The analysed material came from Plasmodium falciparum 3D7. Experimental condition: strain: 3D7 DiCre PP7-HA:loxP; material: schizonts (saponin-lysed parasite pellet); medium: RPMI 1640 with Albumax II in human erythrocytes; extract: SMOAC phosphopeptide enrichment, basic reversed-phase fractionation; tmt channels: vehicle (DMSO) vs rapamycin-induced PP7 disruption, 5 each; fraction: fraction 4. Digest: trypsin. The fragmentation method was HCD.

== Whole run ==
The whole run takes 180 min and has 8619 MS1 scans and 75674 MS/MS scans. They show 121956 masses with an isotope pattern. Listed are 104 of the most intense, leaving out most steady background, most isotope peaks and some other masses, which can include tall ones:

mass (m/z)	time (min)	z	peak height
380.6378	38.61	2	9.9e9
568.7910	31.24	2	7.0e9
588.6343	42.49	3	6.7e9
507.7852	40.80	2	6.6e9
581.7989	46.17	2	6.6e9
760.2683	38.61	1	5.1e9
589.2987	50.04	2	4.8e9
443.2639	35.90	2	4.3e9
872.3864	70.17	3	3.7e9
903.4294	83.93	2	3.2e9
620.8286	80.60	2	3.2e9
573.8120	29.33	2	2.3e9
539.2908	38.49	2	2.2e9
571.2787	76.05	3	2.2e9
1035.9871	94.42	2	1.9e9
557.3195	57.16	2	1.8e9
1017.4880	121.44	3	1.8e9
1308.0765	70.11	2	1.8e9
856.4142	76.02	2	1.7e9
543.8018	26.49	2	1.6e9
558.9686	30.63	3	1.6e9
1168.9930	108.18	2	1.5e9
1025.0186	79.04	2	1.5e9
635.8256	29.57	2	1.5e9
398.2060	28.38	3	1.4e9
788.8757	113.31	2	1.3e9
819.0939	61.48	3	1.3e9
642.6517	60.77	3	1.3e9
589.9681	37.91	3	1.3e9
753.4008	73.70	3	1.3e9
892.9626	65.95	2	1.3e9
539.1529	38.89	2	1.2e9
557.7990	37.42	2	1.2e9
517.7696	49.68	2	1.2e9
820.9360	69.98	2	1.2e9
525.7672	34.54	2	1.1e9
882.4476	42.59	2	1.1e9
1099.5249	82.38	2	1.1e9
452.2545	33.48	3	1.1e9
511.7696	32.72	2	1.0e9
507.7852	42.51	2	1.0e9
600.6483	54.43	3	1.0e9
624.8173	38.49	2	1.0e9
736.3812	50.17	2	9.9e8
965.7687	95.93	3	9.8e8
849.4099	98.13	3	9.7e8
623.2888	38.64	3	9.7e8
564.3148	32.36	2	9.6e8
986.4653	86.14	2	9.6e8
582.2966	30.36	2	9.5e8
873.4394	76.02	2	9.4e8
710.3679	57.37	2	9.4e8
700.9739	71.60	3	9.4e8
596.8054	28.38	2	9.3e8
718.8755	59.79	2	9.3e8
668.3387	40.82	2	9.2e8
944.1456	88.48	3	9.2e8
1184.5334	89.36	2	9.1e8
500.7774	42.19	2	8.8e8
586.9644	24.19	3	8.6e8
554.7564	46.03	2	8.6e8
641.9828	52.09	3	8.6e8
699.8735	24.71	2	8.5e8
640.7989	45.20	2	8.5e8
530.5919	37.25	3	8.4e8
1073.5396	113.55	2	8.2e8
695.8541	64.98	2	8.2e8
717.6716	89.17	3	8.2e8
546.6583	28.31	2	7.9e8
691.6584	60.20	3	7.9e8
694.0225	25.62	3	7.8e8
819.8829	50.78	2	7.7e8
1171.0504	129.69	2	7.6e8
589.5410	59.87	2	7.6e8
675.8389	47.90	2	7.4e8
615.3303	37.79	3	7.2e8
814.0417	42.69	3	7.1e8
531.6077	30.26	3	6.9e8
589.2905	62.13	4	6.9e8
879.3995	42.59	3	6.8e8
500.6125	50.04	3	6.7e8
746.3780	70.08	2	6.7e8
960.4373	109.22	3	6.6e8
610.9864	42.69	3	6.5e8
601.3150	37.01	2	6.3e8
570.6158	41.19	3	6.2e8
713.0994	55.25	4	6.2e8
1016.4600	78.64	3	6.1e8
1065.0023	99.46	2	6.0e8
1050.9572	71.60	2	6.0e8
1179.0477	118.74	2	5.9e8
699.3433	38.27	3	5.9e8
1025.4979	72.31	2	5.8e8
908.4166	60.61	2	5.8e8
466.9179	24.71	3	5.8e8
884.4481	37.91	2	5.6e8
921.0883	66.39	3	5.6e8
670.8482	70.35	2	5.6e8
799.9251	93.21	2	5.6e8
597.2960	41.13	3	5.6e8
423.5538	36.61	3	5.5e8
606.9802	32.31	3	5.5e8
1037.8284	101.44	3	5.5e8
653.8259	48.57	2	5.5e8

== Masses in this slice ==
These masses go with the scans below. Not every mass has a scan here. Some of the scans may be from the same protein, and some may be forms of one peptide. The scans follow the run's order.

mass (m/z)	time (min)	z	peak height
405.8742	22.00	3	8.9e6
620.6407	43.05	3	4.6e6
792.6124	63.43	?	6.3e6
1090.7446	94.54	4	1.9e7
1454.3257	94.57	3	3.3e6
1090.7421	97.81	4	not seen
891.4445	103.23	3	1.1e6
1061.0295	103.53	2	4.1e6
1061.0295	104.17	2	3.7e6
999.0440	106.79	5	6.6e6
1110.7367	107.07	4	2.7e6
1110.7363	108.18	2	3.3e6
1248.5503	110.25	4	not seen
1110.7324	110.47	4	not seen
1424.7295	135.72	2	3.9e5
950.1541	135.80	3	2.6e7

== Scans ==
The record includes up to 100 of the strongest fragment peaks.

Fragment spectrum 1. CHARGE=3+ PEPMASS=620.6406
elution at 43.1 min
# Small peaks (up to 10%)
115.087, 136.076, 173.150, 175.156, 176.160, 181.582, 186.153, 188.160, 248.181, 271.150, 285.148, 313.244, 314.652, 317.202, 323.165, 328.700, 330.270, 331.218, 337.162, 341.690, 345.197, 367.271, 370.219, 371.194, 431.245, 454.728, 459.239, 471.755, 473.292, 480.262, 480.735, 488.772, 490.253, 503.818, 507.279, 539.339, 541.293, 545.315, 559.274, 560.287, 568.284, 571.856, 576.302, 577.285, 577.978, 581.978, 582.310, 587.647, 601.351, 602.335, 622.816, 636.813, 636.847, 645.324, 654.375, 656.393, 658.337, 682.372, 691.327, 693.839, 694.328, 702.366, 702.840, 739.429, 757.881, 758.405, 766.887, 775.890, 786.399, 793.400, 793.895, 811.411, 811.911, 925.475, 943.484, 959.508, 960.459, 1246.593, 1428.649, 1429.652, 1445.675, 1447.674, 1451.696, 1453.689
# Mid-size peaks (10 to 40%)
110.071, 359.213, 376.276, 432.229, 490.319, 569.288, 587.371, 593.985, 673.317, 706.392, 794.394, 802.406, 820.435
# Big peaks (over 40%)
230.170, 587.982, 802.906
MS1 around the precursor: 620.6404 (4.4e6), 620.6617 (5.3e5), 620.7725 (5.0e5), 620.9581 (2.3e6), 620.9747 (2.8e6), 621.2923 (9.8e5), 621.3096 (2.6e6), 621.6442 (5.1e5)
Best hit: (+229.16)-EMS(+79.97)NLRNSENK(+229.16)
Estimated confidence: 99%
Protein: Myosin E, putative (PF3D7_0613900, C6KSY1)
Peak identities: 376.276 [y1]; 490.319 [y2]; 706.392 [y4]; 820.435 [y5]; 488.772 [y6(2+)]; 545.315 [y7(2+)]; 602.335 [y8(2+)]; 359.213 [b1]; 490.253 [b2]; 473.292 [y2-17]; 601.351 [y3-18]; 959.508 [y6-17]; 480.262 [y6-17(2+)]; 636.847 [y9-98(2+)]; 702.366 [y10-98(2+)]; 559.274 [b3-98]; 673.317 [b4-98]; 786.399 [b5-98]; 471.755 [b6-98(2+)]; 636.813 [b9-98(2+)]; 693.839 [b10-98(2+)]; 331.218 [a1]; 587.982 [parent-98(3+)]; 230.170 [whole tag]

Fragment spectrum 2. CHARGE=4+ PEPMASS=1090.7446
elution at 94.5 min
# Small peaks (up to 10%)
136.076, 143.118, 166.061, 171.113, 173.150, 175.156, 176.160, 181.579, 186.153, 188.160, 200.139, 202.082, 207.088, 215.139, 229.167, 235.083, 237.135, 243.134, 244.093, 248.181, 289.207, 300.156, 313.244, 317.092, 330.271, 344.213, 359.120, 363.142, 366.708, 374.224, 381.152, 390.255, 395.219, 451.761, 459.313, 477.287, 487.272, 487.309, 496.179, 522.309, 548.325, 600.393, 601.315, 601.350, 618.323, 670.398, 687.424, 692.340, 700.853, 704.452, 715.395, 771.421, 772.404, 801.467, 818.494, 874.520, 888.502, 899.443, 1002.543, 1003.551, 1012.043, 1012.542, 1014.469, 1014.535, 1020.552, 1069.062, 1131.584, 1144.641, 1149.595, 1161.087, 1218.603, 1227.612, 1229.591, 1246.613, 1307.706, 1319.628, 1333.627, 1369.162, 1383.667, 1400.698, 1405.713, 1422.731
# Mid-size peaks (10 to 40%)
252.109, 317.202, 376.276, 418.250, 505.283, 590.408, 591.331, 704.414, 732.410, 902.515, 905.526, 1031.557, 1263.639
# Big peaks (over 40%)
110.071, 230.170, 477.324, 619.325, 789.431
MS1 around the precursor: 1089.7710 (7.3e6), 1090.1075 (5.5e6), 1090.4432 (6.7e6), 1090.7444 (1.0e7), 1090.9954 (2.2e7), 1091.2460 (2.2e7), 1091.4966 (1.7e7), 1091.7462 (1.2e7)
Best hit: (+229.16)-STSNIGIELYDNEK(+229.16)NS(+79.97)DDS(+79.97)C(+57.02)VHNEDSNNLTK(+229.16)
Estimated confidence: 99%
Protein: Myosin E, putative (PF3D7_0613900, C6KSY1)
Peak identities: 376.276 [y1]; 477.324 [y2]; 590.408 [y3]; 704.452 [y4]; 818.494 [y5]; 905.526 [y6]; 1020.552 [y7]; 1149.595 [y8]; 1263.639 [y9]; 1400.698 [y10]; 700.853 [y10(2+)]; 317.202 [b1]; 418.250 [b2]; 505.283 [b3]; 619.325 [b4]; 732.410 [b5]; 789.431 [b6]; 902.515 [b7]; 1031.557 [b8]; 1144.641 [b9]; 1307.706 [b10]; 1422.731 [b11]; 1012.043 [b14(2+)]; 1069.062 [b15(2+)]; 459.313 [y2-18]; 687.424 [y4-17]; 344.213 [y4-17(2+)]; 801.467 [y5-17]; 888.502 [y6-17]; 1002.543 [y7-18]; 1131.584 [y8-18]; 1246.613 [y9-17]; 1383.667 [y10-17]; 692.340 [y10-17(2+)]; 487.272 [b3-18]; 601.315 [b4-18]; 771.421 [b6-18]; 772.404 [b6-17]; 1014.535 [b8-17]; 1405.713 [b11-17]; 1161.087 [b17-98(2+)]; 1218.603 [b18-98(2+)]; 289.207 [a1]; 390.255 [a2]; 477.287 [a3]; 591.331 [a4]; 704.414 [a5]; 874.520 [a7]; 143.118 [internal-IG-28]; 171.113 [internal-IG]; 202.082 [internal-SN]; 215.139 [internal-LT]; 237.135 [internal-VH]; 243.134 [internal-IE]; 244.093 [internal-NE]; 252.109 [internal-HN]; 300.156 [internal-GIE]; 359.120 [internal-DNE]; 363.142 [internal-HNE-18]; 381.152 [internal-HNE]; 487.309 [internal-EK(+229.16)]; 496.179 [internal-HNED]; 601.350 [internal-NEK(+229.16)]; 715.395 [internal-NEK(+229.16)N]; 110.071 [immonium H]; 136.076 [immonium Y]; 230.170 [whole tag]; 1012.542 [b14(2+) 13C]

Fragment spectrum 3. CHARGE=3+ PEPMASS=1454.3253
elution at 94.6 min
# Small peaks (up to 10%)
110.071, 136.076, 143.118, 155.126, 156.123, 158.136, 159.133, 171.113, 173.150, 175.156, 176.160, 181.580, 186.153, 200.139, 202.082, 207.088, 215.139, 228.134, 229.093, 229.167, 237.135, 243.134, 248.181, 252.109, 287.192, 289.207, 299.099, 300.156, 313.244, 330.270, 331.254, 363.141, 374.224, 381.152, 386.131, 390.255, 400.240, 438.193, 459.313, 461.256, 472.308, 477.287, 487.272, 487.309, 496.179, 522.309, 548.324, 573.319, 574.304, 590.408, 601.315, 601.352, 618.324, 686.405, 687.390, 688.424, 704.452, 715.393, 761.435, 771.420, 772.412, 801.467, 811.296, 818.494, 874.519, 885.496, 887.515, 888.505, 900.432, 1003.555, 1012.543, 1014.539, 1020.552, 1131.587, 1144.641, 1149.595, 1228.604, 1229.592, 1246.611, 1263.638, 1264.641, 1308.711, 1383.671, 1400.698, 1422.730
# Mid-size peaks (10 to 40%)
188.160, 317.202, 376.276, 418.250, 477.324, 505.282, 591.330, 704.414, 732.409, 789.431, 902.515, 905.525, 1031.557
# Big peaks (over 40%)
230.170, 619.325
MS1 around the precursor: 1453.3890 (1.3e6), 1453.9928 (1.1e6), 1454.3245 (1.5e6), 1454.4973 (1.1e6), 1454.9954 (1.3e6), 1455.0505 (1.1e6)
Best hit: (+229.16)-STSNIGIELYDNEK(+229.16)NS(+79.97)DDS(+79.97)C(+57.02)VHNEDSNNLTK(+229.16) with an M+1 precursor
Estimated confidence: 85%
Runners-up: (+229.16)-STSNIGIELY(+79.97)DNEK(+229.16)NS(+79.97)DDSC(+57.02)VHNEDSNNLTK(+229.16) with an M+1 precursor [5%]
Protein: Myosin E, putative (PF3D7_0613900, C6KSY1)
Peak identities (best match): 376.276 [y1]; 477.324 [y2]; 590.408 [y3]; 704.452 [y4]; 818.494 [y5]; 905.525 [y6]; 1020.552 [y7]; 1149.595 [y8]; 1263.638 [y9]; 1400.698 [y10]; 317.202 [b1]; 418.250 [b2]; 505.282 [b3]; 619.325 [b4]; 732.409 [b5]; 789.431 [b6]; 902.515 [b7]; 1031.557 [b8]; 1144.641 [b9]; 1422.730 [b11]; 459.313 [y2-18]; 287.192 [y3-17(2+)]; 801.467 [y5-17]; 887.515 [y6-18]; 888.505 [y6-17]; 1131.587 [y8-18]; 1246.611 [y9-17]; 1383.671 [y10-17]; 400.240 [b2-18]; 487.272 [b3-18]; 601.315 [b4-18]; 771.420 [b6-18]; 772.412 [b6-17]; 885.496 [b7-17]; 1014.539 [b8-17]; 289.207 [a1]; 390.255 [a2]; 477.287 [a3]; 591.330 [a4]; 704.414 [a5]; 761.435 [a6]; 874.519 [a7]; 143.118 [internal-IG-28]; 171.113 [internal-IG]; 200.139 [internal-NI-28]; 202.082 [internal-SN]; 215.139 [internal-LT]; 228.134 [internal-NI]; 229.093 [internal-NN]; 237.135 [internal-VH]; 243.134 [internal-IE]; 252.109 [internal-HN]; 300.156 [internal-GIE]; 363.141 [internal-HNE-18]; 381.152 [internal-HNE]; 472.308 [internal-K(+229.16)N]; 487.309 [internal-EK(+229.16)]; 496.179 [internal-HNED]; 601.352 [internal-NEK(+229.16)]; 715.393 [internal-NEK(+229.16)N]; 110.071 [immonium H]; 136.076 [immonium Y]; 230.170 [whole tag]; 1264.641 [y9 13C]

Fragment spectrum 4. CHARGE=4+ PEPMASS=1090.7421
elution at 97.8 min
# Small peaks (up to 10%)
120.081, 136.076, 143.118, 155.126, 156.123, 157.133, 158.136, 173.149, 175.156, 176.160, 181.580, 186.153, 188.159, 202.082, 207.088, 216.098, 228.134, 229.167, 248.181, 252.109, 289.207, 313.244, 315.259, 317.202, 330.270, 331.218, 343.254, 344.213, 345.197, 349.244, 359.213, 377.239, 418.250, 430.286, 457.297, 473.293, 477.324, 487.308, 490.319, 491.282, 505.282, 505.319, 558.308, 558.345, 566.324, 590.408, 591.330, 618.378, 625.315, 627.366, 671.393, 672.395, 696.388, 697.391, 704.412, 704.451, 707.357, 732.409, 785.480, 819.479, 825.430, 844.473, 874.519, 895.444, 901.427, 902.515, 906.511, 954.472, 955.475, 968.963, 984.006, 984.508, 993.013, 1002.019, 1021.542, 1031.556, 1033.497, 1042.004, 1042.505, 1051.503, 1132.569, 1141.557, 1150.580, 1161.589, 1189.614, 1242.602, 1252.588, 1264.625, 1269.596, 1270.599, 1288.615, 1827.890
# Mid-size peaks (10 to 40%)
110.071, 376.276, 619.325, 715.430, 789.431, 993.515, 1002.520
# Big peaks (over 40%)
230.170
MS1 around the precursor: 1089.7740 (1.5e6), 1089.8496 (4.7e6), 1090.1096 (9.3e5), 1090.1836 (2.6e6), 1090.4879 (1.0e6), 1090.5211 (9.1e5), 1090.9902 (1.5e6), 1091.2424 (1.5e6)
Best hit: (+229.16)-STSNIGIELY(+79.97)DNEK(+229.16)NSDDSC(+57.02)VHNEDS(+79.97)NNLTK(+229.16)
Estimated confidence: 15%
Runners-up: (+229.16)-STSNIGIELY(+79.97)DNEK(+229.16)NS(+79.97)DDSC(+57.02)VHNEDSNNLTK(+229.16) [15%]; (+229.16)-STSNIGIELYDNEK(+229.16)NS(+79.97)DDS(+79.97)C(+57.02)VHNEDSNNLTK(+229.16) [15%]; (+229.16)-STSNIGIELY(+79.97)DNEK(+229.16)NSDDS(+79.97)C(+57.02)VHNEDSNNLTK(+229.16) [15%]
Protein: Myosin E, putative (PF3D7_0613900, C6KSY1), if the peptide is right
Peak identities (best match): 376.276 [y1]; 477.324 [y2]; 590.408 [y3]; 704.451 [y4]; 317.202 [b1]; 418.250 [b2]; 505.282 [b3]; 619.325 [b4]; 732.409 [b5]; 789.431 [b6]; 902.515 [b7]; 1031.556 [b8]; 344.213 [y4-17(2+)]; 289.207 [a1]; 591.330 [a4]; 704.412 [a5]; 874.519 [a7]; 110.071 [immonium H]; 136.076 [immonium Y]; 230.170 [whole tag]

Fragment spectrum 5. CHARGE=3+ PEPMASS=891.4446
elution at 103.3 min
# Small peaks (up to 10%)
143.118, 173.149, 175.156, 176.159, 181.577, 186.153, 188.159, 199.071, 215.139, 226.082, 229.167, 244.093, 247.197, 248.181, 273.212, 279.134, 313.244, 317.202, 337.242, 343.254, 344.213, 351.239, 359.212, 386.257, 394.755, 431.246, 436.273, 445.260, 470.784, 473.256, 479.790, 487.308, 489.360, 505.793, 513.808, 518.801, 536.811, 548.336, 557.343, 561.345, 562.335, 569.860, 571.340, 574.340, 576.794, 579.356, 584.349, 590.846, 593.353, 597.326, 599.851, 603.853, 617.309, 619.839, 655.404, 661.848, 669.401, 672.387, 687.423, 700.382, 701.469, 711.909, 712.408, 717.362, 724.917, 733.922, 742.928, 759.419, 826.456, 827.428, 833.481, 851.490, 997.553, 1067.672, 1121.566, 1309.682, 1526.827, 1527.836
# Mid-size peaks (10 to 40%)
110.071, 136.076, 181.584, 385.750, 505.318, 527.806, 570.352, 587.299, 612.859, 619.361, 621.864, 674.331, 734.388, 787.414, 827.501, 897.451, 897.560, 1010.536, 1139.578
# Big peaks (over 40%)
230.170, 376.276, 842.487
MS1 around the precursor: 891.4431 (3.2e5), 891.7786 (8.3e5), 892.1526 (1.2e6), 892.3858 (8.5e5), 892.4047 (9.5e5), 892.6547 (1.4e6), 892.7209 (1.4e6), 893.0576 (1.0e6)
Best hit: (+229.16)-NK(+229.16)S(+79.97)TS(+79.97)NIGIELYDNEK(+229.16)
Estimated confidence: 75%
Runners-up: (+229.16)-NK(+229.16)ST(+79.97)S(+79.97)NIGIELYDNEK(+229.16) [15%]; (+229.16)-NK(+229.16)S(+79.97)T(+79.97)SNIGIELYDNEK(+229.16) [5%]
Protein: Myosin E, putative (PF3D7_0613900, C6KSY1)
Peak identities (best match): 376.276 [y1]; 505.318 [y2]; 619.361 [y3]; 734.388 [y4]; 897.451 [y5]; 1010.536 [y6]; 1139.578 [y7]; 1309.682 [y9]; 344.213 [b1]; 701.469 [b2]; 351.239 [b2(2+)]; 487.308 [y2-18]; 717.362 [y4-17]; 1121.566 [y7-18]; 385.750 [b3-98(2+)]; 436.273 [b4-98(2+)]; 576.794 [b6-98(2+)]; 661.848 [b8-98(2+)]; 136.076 [immonium Y]; 230.170 [whole tag]

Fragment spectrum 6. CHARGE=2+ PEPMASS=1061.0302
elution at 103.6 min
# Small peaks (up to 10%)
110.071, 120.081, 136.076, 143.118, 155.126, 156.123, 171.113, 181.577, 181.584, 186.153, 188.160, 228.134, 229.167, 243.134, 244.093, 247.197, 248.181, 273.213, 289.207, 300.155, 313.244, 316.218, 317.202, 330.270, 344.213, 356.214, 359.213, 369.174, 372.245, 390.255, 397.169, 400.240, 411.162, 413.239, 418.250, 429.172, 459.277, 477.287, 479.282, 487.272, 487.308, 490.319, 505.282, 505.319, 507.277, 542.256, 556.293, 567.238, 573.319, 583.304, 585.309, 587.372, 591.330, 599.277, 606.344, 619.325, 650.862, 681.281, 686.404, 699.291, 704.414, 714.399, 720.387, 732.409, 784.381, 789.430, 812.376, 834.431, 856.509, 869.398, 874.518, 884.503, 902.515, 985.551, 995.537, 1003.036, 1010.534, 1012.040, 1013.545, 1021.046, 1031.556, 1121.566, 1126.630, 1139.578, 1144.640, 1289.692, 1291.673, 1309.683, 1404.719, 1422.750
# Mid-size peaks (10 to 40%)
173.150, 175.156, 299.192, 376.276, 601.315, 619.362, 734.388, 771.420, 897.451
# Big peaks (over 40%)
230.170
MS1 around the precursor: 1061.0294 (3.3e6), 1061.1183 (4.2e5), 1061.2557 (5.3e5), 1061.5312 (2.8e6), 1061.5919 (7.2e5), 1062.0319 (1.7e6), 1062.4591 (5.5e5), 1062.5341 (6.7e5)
Best hit: (+229.16)-S(+79.97)TSNIGIELYDNEK(+229.16)
Estimated confidence: 65%
Runners-up: (+229.16)-STS(+79.97)NIGIELYDNEK(+229.16) [25%]; (+229.16)-ST(+79.97)SNIGIELYDNEK(+229.16) [5%]
Protein: Myosin E, putative (PF3D7_0613900, C6KSY1)
Peak identities (best match): 376.276 [y1]; 505.319 [y2]; 619.362 [y3]; 734.388 [y4]; 897.451 [y5]; 1010.534 [y6]; 1139.578 [y7]; 1309.683 [y9]; 397.169 [b1]; 699.291 [b4]; 812.376 [b5]; 869.398 [b6]; 487.308 [y2-18]; 1121.566 [y7-18]; 1291.673 [y9-18]; 400.240 [b2-98]; 487.272 [b3-98]; 567.238 [b3-18]; 601.315 [b4-98]; 681.281 [b4-18]; 714.399 [b5-98]; 771.420 [b6-98]; 884.503 [b7-98]; 1013.545 [b8-98]; 1126.630 [b9-98]; 1289.692 [b10-98]; 1404.719 [b11-98]; 369.174 [a1]; 784.381 [a5]; 1012.040 [parent-98(2+)]; 300.155 [internal-GIE]; 413.239 [internal-IGIE]; 136.076 [immonium Y]; 230.170 [whole tag]

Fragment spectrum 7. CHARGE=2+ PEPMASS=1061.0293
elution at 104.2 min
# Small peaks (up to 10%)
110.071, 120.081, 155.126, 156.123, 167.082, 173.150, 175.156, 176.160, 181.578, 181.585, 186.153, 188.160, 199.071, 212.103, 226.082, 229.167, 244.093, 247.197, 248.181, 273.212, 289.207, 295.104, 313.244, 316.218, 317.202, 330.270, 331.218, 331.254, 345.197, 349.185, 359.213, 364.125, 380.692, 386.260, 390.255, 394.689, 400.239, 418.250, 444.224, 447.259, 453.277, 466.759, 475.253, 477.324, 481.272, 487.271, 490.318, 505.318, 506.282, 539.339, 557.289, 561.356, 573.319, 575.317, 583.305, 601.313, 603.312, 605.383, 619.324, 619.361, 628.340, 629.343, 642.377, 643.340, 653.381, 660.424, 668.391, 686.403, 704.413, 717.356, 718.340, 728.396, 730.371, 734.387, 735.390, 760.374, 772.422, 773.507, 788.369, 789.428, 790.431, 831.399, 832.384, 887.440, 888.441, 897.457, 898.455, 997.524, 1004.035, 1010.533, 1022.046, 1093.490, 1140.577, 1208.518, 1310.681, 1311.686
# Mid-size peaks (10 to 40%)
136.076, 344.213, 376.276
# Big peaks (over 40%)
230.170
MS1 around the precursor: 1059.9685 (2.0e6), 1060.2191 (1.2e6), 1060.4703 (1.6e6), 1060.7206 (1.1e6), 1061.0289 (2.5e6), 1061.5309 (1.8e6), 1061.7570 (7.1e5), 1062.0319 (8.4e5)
Compared with scan 2, the neutral mass is about 2238.91 Da lighter. The peaks in common include that scan's b1, b2, b4, b6 and y1.
Best hit: (+229.16)-STSNIGIELY(+79.97)DNEK(+229.16)
Estimated confidence: 50%
Runners-up: (+229.16)-STS(+79.97)NIGIELYDNEK(+229.16) [45%]
Protein: Myosin E, putative (PF3D7_0613900, C6KSY1)
Peak identities (best match): 376.276 [y1]; 505.318 [y2]; 619.361 [y3]; 734.387 [y4]; 317.202 [b1]; 418.250 [b2]; 619.324 [b4]; 789.428 [b6]; 717.356 [y4-17]; 400.239 [b2-18]; 487.271 [b3-18]; 601.313 [b4-18]; 289.207 [a1]; 390.255 [a2]; 136.076 [immonium Y]; 230.170 [whole tag]

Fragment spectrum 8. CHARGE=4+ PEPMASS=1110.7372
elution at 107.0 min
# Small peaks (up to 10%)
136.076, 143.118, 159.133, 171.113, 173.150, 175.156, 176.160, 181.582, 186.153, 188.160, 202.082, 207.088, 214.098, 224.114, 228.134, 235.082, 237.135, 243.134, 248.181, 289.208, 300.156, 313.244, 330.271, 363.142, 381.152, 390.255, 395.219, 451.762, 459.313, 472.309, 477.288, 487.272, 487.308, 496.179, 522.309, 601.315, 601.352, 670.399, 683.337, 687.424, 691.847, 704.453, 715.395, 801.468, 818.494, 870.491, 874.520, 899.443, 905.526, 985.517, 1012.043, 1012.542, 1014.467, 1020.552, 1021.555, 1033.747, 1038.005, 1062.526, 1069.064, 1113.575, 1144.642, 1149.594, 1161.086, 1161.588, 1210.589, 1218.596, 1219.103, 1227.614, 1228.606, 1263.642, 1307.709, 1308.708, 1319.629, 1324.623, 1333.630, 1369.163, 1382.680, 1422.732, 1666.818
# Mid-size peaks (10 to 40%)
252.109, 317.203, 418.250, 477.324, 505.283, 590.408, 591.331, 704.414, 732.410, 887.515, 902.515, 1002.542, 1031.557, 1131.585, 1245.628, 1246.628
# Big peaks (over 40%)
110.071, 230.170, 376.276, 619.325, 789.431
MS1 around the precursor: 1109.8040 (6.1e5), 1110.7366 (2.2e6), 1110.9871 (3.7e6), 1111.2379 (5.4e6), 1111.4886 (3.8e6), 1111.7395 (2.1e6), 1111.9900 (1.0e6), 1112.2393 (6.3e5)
Best hit: no confident match

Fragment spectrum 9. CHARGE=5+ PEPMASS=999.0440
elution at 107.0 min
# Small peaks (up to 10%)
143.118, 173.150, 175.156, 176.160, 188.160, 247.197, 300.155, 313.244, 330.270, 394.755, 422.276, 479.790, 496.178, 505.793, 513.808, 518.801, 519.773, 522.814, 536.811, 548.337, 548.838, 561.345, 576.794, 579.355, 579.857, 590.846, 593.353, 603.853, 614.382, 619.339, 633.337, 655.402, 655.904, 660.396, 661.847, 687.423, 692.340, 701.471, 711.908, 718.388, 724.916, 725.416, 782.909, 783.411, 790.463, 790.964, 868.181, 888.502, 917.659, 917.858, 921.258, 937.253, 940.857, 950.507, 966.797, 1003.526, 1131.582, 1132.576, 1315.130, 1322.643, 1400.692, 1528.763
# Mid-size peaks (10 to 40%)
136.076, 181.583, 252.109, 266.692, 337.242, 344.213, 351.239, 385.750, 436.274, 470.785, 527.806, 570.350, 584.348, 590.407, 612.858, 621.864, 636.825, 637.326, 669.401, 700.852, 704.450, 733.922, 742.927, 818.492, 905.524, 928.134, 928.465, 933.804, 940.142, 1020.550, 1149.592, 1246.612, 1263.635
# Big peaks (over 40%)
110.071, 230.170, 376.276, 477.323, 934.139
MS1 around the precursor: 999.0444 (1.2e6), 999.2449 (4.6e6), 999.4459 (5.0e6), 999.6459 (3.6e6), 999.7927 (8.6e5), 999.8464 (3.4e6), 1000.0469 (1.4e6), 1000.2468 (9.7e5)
Best hit: (+229.16)-NK(+229.16)S(+79.97)TS(+79.97)NIGIELYDNEK(+229.16)NS(+79.97)DDS(+79.97)C(+57.02)VHNEDSNNLTK(+229.16)
Estimated confidence: 30%
Runners-up: (+229.16)-NK(+229.16)S(+79.97)TS(+79.97)NIGIELY(+79.97)DNEK(+229.16)NS(+79.97)DDSC(+57.02)VHNEDSNNLTK(+229.16) [20%]; (+229.16)-NK(+229.16)ST(+79.97)S(+79.97)NIGIELYDNEK(+229.16)NS(+79.97)DDS(+79.97)C(+57.02)VHNEDSNNLTK(+229.16) [15%]; (+229.16)-NK(+229.16)S(+79.97)TS(+79.97)NIGIELY(+79.97)DNEK(+229.16)NSDDS(+79.97)C(+57.02)VHNEDSNNLTK(+229.16) [15%]
Protein: Myosin E, putative (PF3D7_0613900, C6KSY1), if the peptide is right
Peak identities (best match): 376.276 [y1]; 477.323 [y2]; 590.407 [y3]; 704.450 [y4]; 818.492 [y5]; 905.524 [y6]; 1020.550 [y7]; 1149.592 [y8]; 1263.635 [y9]; 1400.692 [y10]; 700.852 [y10(2+)]; 344.213 [b1]; 701.471 [b2]; 351.239 [b2(2+)]; 687.423 [y4-17]; 888.502 [y6-17]; 1003.526 [y7-17]; 1131.582 [y8-18]; 1132.576 [y8-17]; 1246.612 [y9-17]; 692.340 [y10-17(2+)]; 385.750 [b3-98(2+)]; 436.274 [b4-98(2+)]; 519.773 [b5-98(2+)]; 576.794 [b6-98(2+)]; 633.337 [b7-98(2+)]; 661.847 [b8-98(2+)]; 718.388 [b9-98(2+)]; 782.909 [b10-98(2+)]; 252.109 [internal-HN]; 300.155 [internal-GIE]; 496.178 [internal-TS(+79.97)NI]; 110.071 [immonium H]; 136.076 [immonium Y]; 230.170 [whole tag]; 783.411 [b10-98(2+) 13C]

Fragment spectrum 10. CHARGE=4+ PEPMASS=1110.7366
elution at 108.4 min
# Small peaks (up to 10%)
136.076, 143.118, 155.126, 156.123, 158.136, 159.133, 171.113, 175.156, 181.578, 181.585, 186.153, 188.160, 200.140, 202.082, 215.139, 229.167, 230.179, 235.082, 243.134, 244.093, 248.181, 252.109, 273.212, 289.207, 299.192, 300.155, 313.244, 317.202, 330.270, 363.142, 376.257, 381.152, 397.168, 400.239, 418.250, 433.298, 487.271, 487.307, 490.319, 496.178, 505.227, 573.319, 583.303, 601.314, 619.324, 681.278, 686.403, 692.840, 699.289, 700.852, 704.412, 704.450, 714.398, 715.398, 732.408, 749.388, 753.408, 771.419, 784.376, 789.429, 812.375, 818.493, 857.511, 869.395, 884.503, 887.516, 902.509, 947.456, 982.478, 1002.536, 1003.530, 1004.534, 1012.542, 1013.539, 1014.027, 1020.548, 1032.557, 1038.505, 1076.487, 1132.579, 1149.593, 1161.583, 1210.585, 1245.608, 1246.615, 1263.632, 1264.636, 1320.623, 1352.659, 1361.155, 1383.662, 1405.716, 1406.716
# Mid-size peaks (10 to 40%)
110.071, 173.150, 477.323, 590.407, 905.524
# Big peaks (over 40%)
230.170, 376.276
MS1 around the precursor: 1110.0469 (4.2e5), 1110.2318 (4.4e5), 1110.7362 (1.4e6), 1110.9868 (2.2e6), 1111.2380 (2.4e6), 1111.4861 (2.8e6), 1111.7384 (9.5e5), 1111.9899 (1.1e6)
Best hit: (+229.16)-STS(+79.97)NIGIELYDNEK(+229.16)NS(+79.97)DDS(+79.97)C(+57.02)VHNEDSNNLTK(+229.16)
Estimated confidence: 30%
Runners-up: (+229.16)-STS(+79.97)NIGIELY(+79.97)DNEK(+229.16)NS(+79.97)DDSC(+57.02)VHNEDSNNLTK(+229.16) [20%]; (+229.16)-STS(+79.97)NIGIELY(+79.97)DNEK(+229.16)NSDDS(+79.97)C(+57.02)VHNEDSNNLTK(+229.16) [20%]; (+229.16)-S(+79.97)TSNIGIELY(+79.97)DNEK(+229.16)NS(+79.97)DDSC(+57.02)VHNEDSNNLTK(+229.16) [5%]
Protein: Myosin E, putative (PF3D7_0613900, C6KSY1), if the peptide is right
Peak identities (best match): 376.276 [y1]; 477.323 [y2]; 590.407 [y3]; 704.450 [y4]; 818.493 [y5]; 905.524 [y6]; 1020.548 [y7]; 1149.593 [y8]; 1263.632 [y9]; 700.852 [y10(2+)]; 317.202 [b1]; 418.250 [b2]; 699.289 [b4]; 812.375 [b5]; 869.395 [b6]; 982.478 [b7]; 887.516 [y6-18]; 1002.536 [y7-18]; 1003.530 [y7-17]; 1246.615 [y9-17]; 1383.662 [y10-17]; 400.239 [b2-18]; 487.271 [b3-98]; 601.314 [b4-98]; 681.278 [b4-18]; 714.398 [b5-98]; 771.419 [b6-98]; 884.503 [b7-98]; 1013.539 [b8-98]; 289.207 [a1]; 784.376 [a5]; 143.118 [internal-IG-28]; 171.113 [internal-IG]; 202.082 [internal-SN]; 215.139 [internal-LT]; 243.134 [internal-IE]; 244.093 [internal-NE]; 252.109 [internal-HN]; 300.155 [internal-GIE]; 363.142 [internal-HNE-18]; 381.152 [internal-HNE]; 487.307 [internal-EK(+229.16)]; 496.178 [internal-TS(+79.97)NI]; 110.071 [immonium H]; 136.076 [immonium Y]; 230.170 [whole tag]; 1264.636 [y9 13C]

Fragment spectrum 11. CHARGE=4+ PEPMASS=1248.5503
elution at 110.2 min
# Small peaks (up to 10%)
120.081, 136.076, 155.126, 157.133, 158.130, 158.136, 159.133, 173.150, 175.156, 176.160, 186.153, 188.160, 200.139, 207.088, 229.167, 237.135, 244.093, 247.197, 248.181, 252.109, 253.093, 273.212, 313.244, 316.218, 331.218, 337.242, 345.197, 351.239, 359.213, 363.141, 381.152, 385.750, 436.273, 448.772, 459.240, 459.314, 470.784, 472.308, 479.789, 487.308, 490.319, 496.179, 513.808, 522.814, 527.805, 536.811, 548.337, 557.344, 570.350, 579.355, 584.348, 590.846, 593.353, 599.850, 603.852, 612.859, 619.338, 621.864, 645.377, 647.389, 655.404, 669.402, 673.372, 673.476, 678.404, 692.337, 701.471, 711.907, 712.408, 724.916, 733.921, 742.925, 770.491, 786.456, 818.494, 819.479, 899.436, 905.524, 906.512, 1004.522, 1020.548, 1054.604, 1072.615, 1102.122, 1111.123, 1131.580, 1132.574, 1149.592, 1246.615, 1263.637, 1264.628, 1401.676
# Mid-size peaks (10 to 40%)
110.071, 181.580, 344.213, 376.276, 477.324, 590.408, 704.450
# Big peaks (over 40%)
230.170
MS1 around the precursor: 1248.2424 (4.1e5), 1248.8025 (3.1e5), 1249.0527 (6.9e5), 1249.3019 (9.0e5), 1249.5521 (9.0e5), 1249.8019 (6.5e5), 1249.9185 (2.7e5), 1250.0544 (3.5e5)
Relative to scan 2, the neutral mass is about 631.22 Da heavier. Recurring here: that scan's y2, y3, y4, y5, y6, y7, y8 and y9.
Best hit: (+229.16)-NK(+229.16)S(+79.97)TSNIGIELY(+79.97)DNEK(+229.16)NS(+79.97)DDS(+79.97)C(+57.02)VHNEDSNNLTK(+229.16)
Estimated confidence: 95%
Protein: Myosin E, putative (PF3D7_0613900, C6KSY1)
Peak identities: 376.276 [y1]; 477.324 [y2]; 590.408 [y3]; 704.450 [y4]; 818.494 [y5]; 905.524 [y6]; 1020.548 [y7]; 1149.592 [y8]; 1263.637 [y9]; 344.213 [b1]; 701.471 [b2]; 351.239 [b2(2+)]; 459.314 [y2-18]; 1131.580 [y8-18]; 1132.574 [y8-17]; 1246.615 [y9-17]; 692.337 [y10-17(2+)]; 770.491 [b3-98]; 385.750 [b3-98(2+)]; 436.273 [b4-98(2+)]; 479.789 [b5-98(2+)]; 1072.615 [b6-98]; 536.811 [b6-98(2+)]; 593.353 [b7-98(2+)]; 621.864 [b8-98(2+)]; 678.404 [b9-98(2+)]; 742.925 [b10-98(2+)]; 316.218 [a1]; 673.476 [a2]; 363.141 [internal-HNE-18]; 381.152 [internal-HNE]; 496.179 [internal-HNED]; 110.071 [immonium H]; 136.076 [immonium Y]; 230.170 [whole tag]

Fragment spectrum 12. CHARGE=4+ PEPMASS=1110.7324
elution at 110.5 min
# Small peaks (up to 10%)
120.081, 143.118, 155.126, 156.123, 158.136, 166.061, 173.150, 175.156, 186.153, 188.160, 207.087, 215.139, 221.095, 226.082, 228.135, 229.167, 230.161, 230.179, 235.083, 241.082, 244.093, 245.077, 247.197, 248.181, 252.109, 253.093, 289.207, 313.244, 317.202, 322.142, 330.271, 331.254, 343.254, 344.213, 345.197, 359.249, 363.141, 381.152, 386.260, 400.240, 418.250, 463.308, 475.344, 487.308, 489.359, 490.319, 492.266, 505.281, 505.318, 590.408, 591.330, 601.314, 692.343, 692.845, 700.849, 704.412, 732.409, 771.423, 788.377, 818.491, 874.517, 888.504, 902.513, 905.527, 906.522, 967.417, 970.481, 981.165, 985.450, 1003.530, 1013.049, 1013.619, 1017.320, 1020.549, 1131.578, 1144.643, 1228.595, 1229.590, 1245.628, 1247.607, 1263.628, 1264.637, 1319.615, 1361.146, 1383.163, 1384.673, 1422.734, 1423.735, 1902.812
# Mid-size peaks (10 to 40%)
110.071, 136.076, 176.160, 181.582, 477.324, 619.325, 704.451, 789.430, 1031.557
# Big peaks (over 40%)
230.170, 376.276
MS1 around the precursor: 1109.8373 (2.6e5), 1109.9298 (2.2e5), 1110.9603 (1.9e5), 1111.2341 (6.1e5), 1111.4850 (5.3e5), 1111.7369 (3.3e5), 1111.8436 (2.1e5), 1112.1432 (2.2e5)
Relative to scan 2, the neutral mass is about 79.95 Da heavier. Recurring here: scan 2's y2, y3, y4, y5, y6, y7, y9 and y10(2+).
Best hit: (+229.16)-STSNIGIELY(+79.97)DNEK(+229.16)NS(+79.97)DDS(+79.97)C(+57.02)VHNEDSNNLTK(+229.16)
Estimated confidence: 55%
Protein: Myosin E, putative (PF3D7_0613900, C6KSY1), if the peptide is right
Peak identities: 376.276 [y1]; 477.324 [y2]; 590.408 [y3]; 704.451 [y4]; 818.491 [y5]; 905.527 [y6]; 1020.549 [y7]; 1263.628 [y9]; 700.849 [y10(2+)]; 317.202 [b1]; 418.250 [b2]; 505.281 [b3]; 619.325 [b4]; 732.409 [b5]; 789.430 [b6]; 902.513 [b7]; 1031.557 [b8]; 1144.643 [b9]; 359.249 [y1-17]; 230.161 [y2-18(2+)]; 344.213 [y4-17(2+)]; 888.504 [y6-17]; 1003.530 [y7-17]; 1131.578 [y8-18]; 1245.628 [y9-18]; 692.343 [y10-17(2+)]; 400.240 [b2-18]; 601.314 [b4-18]; 771.423 [b6-18]; 289.207 [a1]; 591.330 [a4]; 704.412 [a5]; 874.517 [a7]; 215.139 [internal-LT]; 226.082 [internal-NE-18]; 228.135 [internal-NI]; 244.093 [internal-NE]; 245.077 [internal-ED]; 252.109 [internal-HN]; 363.141 [internal-HNE-18]; 381.152 [internal-HNE]; 487.308 [internal-EK(+229.16)]; 110.071 [immonium H]; 136.076 [immonium Y]; 230.170 [whole tag]; 692.845 [y10-17(2+) 13C]; 906.522 [y6 13C]; 1264.637 [y9 13C]

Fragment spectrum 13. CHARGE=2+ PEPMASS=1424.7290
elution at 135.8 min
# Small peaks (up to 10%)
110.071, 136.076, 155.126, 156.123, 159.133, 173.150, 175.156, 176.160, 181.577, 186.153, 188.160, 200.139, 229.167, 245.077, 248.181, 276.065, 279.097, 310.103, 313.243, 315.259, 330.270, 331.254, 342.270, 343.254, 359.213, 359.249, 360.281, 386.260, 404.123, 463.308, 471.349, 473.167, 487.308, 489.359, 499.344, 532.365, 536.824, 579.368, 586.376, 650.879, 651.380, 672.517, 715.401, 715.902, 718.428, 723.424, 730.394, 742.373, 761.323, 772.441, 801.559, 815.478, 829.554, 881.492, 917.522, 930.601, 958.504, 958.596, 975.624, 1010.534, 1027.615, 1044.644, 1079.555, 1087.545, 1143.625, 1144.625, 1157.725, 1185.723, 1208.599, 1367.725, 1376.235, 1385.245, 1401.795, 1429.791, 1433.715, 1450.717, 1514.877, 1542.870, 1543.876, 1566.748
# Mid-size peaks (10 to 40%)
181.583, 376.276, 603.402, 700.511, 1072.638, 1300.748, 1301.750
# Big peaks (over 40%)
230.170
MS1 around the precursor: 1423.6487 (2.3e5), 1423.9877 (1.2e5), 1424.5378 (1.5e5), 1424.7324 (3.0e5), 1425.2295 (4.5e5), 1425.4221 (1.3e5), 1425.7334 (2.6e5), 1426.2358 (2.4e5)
Best hit: (+229.16)-IK(+229.16)EENIDEIES(+79.97)EYDNIK(+229.16)
Estimated confidence: 99%
Protein: Myosin E, putative (PF3D7_0613900, C6KSY1)
Peak identities: 376.276 [y1]; 489.359 [y2]; 603.402 [y3]; 718.428 [y4]; 881.492 [y5]; 1010.534 [y6]; 343.254 [b1]; 700.511 [b2]; 829.554 [b3]; 958.596 [b4]; 1072.638 [b5]; 1185.723 [b6]; 1300.748 [b7]; 1429.791 [b8]; 715.401 [b8(2+)]; 1542.870 [b9]; 359.249 [y1-17]; 471.349 [y2-18]; 586.376 [y3-17]; 1079.555 [y7-98]; 1208.599 [y8-98]; 1450.717 [y10-98]; 315.259 [a1]; 672.517 [a2]; 801.559 [a3]; 930.601 [a4]; 1044.644 [a5]; 1157.725 [a6]; 1401.795 [a8]; 1514.877 [a9]; 245.077 [internal-DE]; 279.097 [internal-YD]; 487.308 [internal-K(+229.16)E]; 730.394 [internal-K(+229.16)EEN]; 136.076 [immonium Y]; 230.170 [whole tag]; 715.902 [b8(2+) 13C]; 1301.750 [b7 13C]; 1543.876 [b9 13C]

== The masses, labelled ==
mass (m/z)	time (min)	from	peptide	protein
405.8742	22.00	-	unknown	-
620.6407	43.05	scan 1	(+229.16)-EMS(+79.97)NLRNSENK(+229.16)	Myosin E, putative (C6KSY1)
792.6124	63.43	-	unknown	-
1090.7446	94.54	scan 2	(+229.16)-STSNIGIELYDNEK(+229.16)NS(+79.97)DDS(+79.97)C(+57.02)VHNEDSNNLTK(+229.16)	Myosin E, putative (C6KSY1)
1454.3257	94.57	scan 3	(+229.16)-STSNIGIELYDNEK(+229.16)NS(+79.97)DDS(+79.97)C(+57.02)VHNEDSNNLTK(+229.16) with an M+1 precursor (site uncertain)	Myosin E, putative (C6KSY1)
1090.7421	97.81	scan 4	(+229.16)-STSNIGIELY(+79.97)DNEK(+229.16)NSDDSC(+57.02)VHNEDS(+79.97)NNLTK(+229.16) (only a guess)	Myosin E, putative (C6KSY1), if the peptide is right
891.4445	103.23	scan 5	(+229.16)-NK(+229.16)S(+79.97)TS(+79.97)NIGIELYDNEK(+229.16) (site uncertain)	Myosin E, putative (C6KSY1)
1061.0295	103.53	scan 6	(+229.16)-S(+79.97)TSNIGIELYDNEK(+229.16) (site uncertain)	Myosin E, putative (C6KSY1)
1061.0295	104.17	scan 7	(+229.16)-STSNIGIELY(+79.97)DNEK(+229.16) (site uncertain)	Myosin E, putative (C6KSY1)
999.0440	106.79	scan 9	(+229.16)-NK(+229.16)S(+79.97)TS(+79.97)NIGIELYDNEK(+229.16)NS(+79.97)DDS(+79.97)C(+57.02)VHNEDSNNLTK(+229.16) (only a guess)	Myosin E, putative (C6KSY1), if the peptide is right
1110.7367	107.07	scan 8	unknown	-
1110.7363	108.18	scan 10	(+229.16)-STS(+79.97)NIGIELYDNEK(+229.16)NS(+79.97)DDS(+79.97)C(+57.02)VHNEDSNNLTK(+229.16) (only a guess)	Myosin E, putative (C6KSY1), if the peptide is right
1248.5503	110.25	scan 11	(+229.16)-NK(+229.16)S(+79.97)TSNIGIELY(+79.97)DNEK(+229.16)NS(+79.97)DDS(+79.97)C(+57.02)VHNEDSNNLTK(+229.16)	Myosin E, putative (C6KSY1)
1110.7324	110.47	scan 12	(+229.16)-STSNIGIELY(+79.97)DNEK(+229.16)NS(+79.97)DDS(+79.97)C(+57.02)VHNEDSNNLTK(+229.16) (uncertain)	Myosin E, putative (C6KSY1), if the peptide is right
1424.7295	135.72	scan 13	(+229.16)-IK(+229.16)EENIDEIES(+79.97)EYDNIK(+229.16)	Myosin E, putative (C6KSY1)
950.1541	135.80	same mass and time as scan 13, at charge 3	(+229.16)-IK(+229.16)EENIDEIES(+79.97)EYDNIK(+229.16)	Myosin E, putative (C6KSY1)

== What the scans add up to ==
- Scans 1, 2, 3, 5, 6, 7, 11 and 13: 6 peptides of Myosin E, putative (PF3D7_0613900, C6KSY1). These scans cover residues 1683-1699, 1744-1776 and 1876-1886 of its 2153 residues. Scans 4, 9, 10 and 12 may belong here too.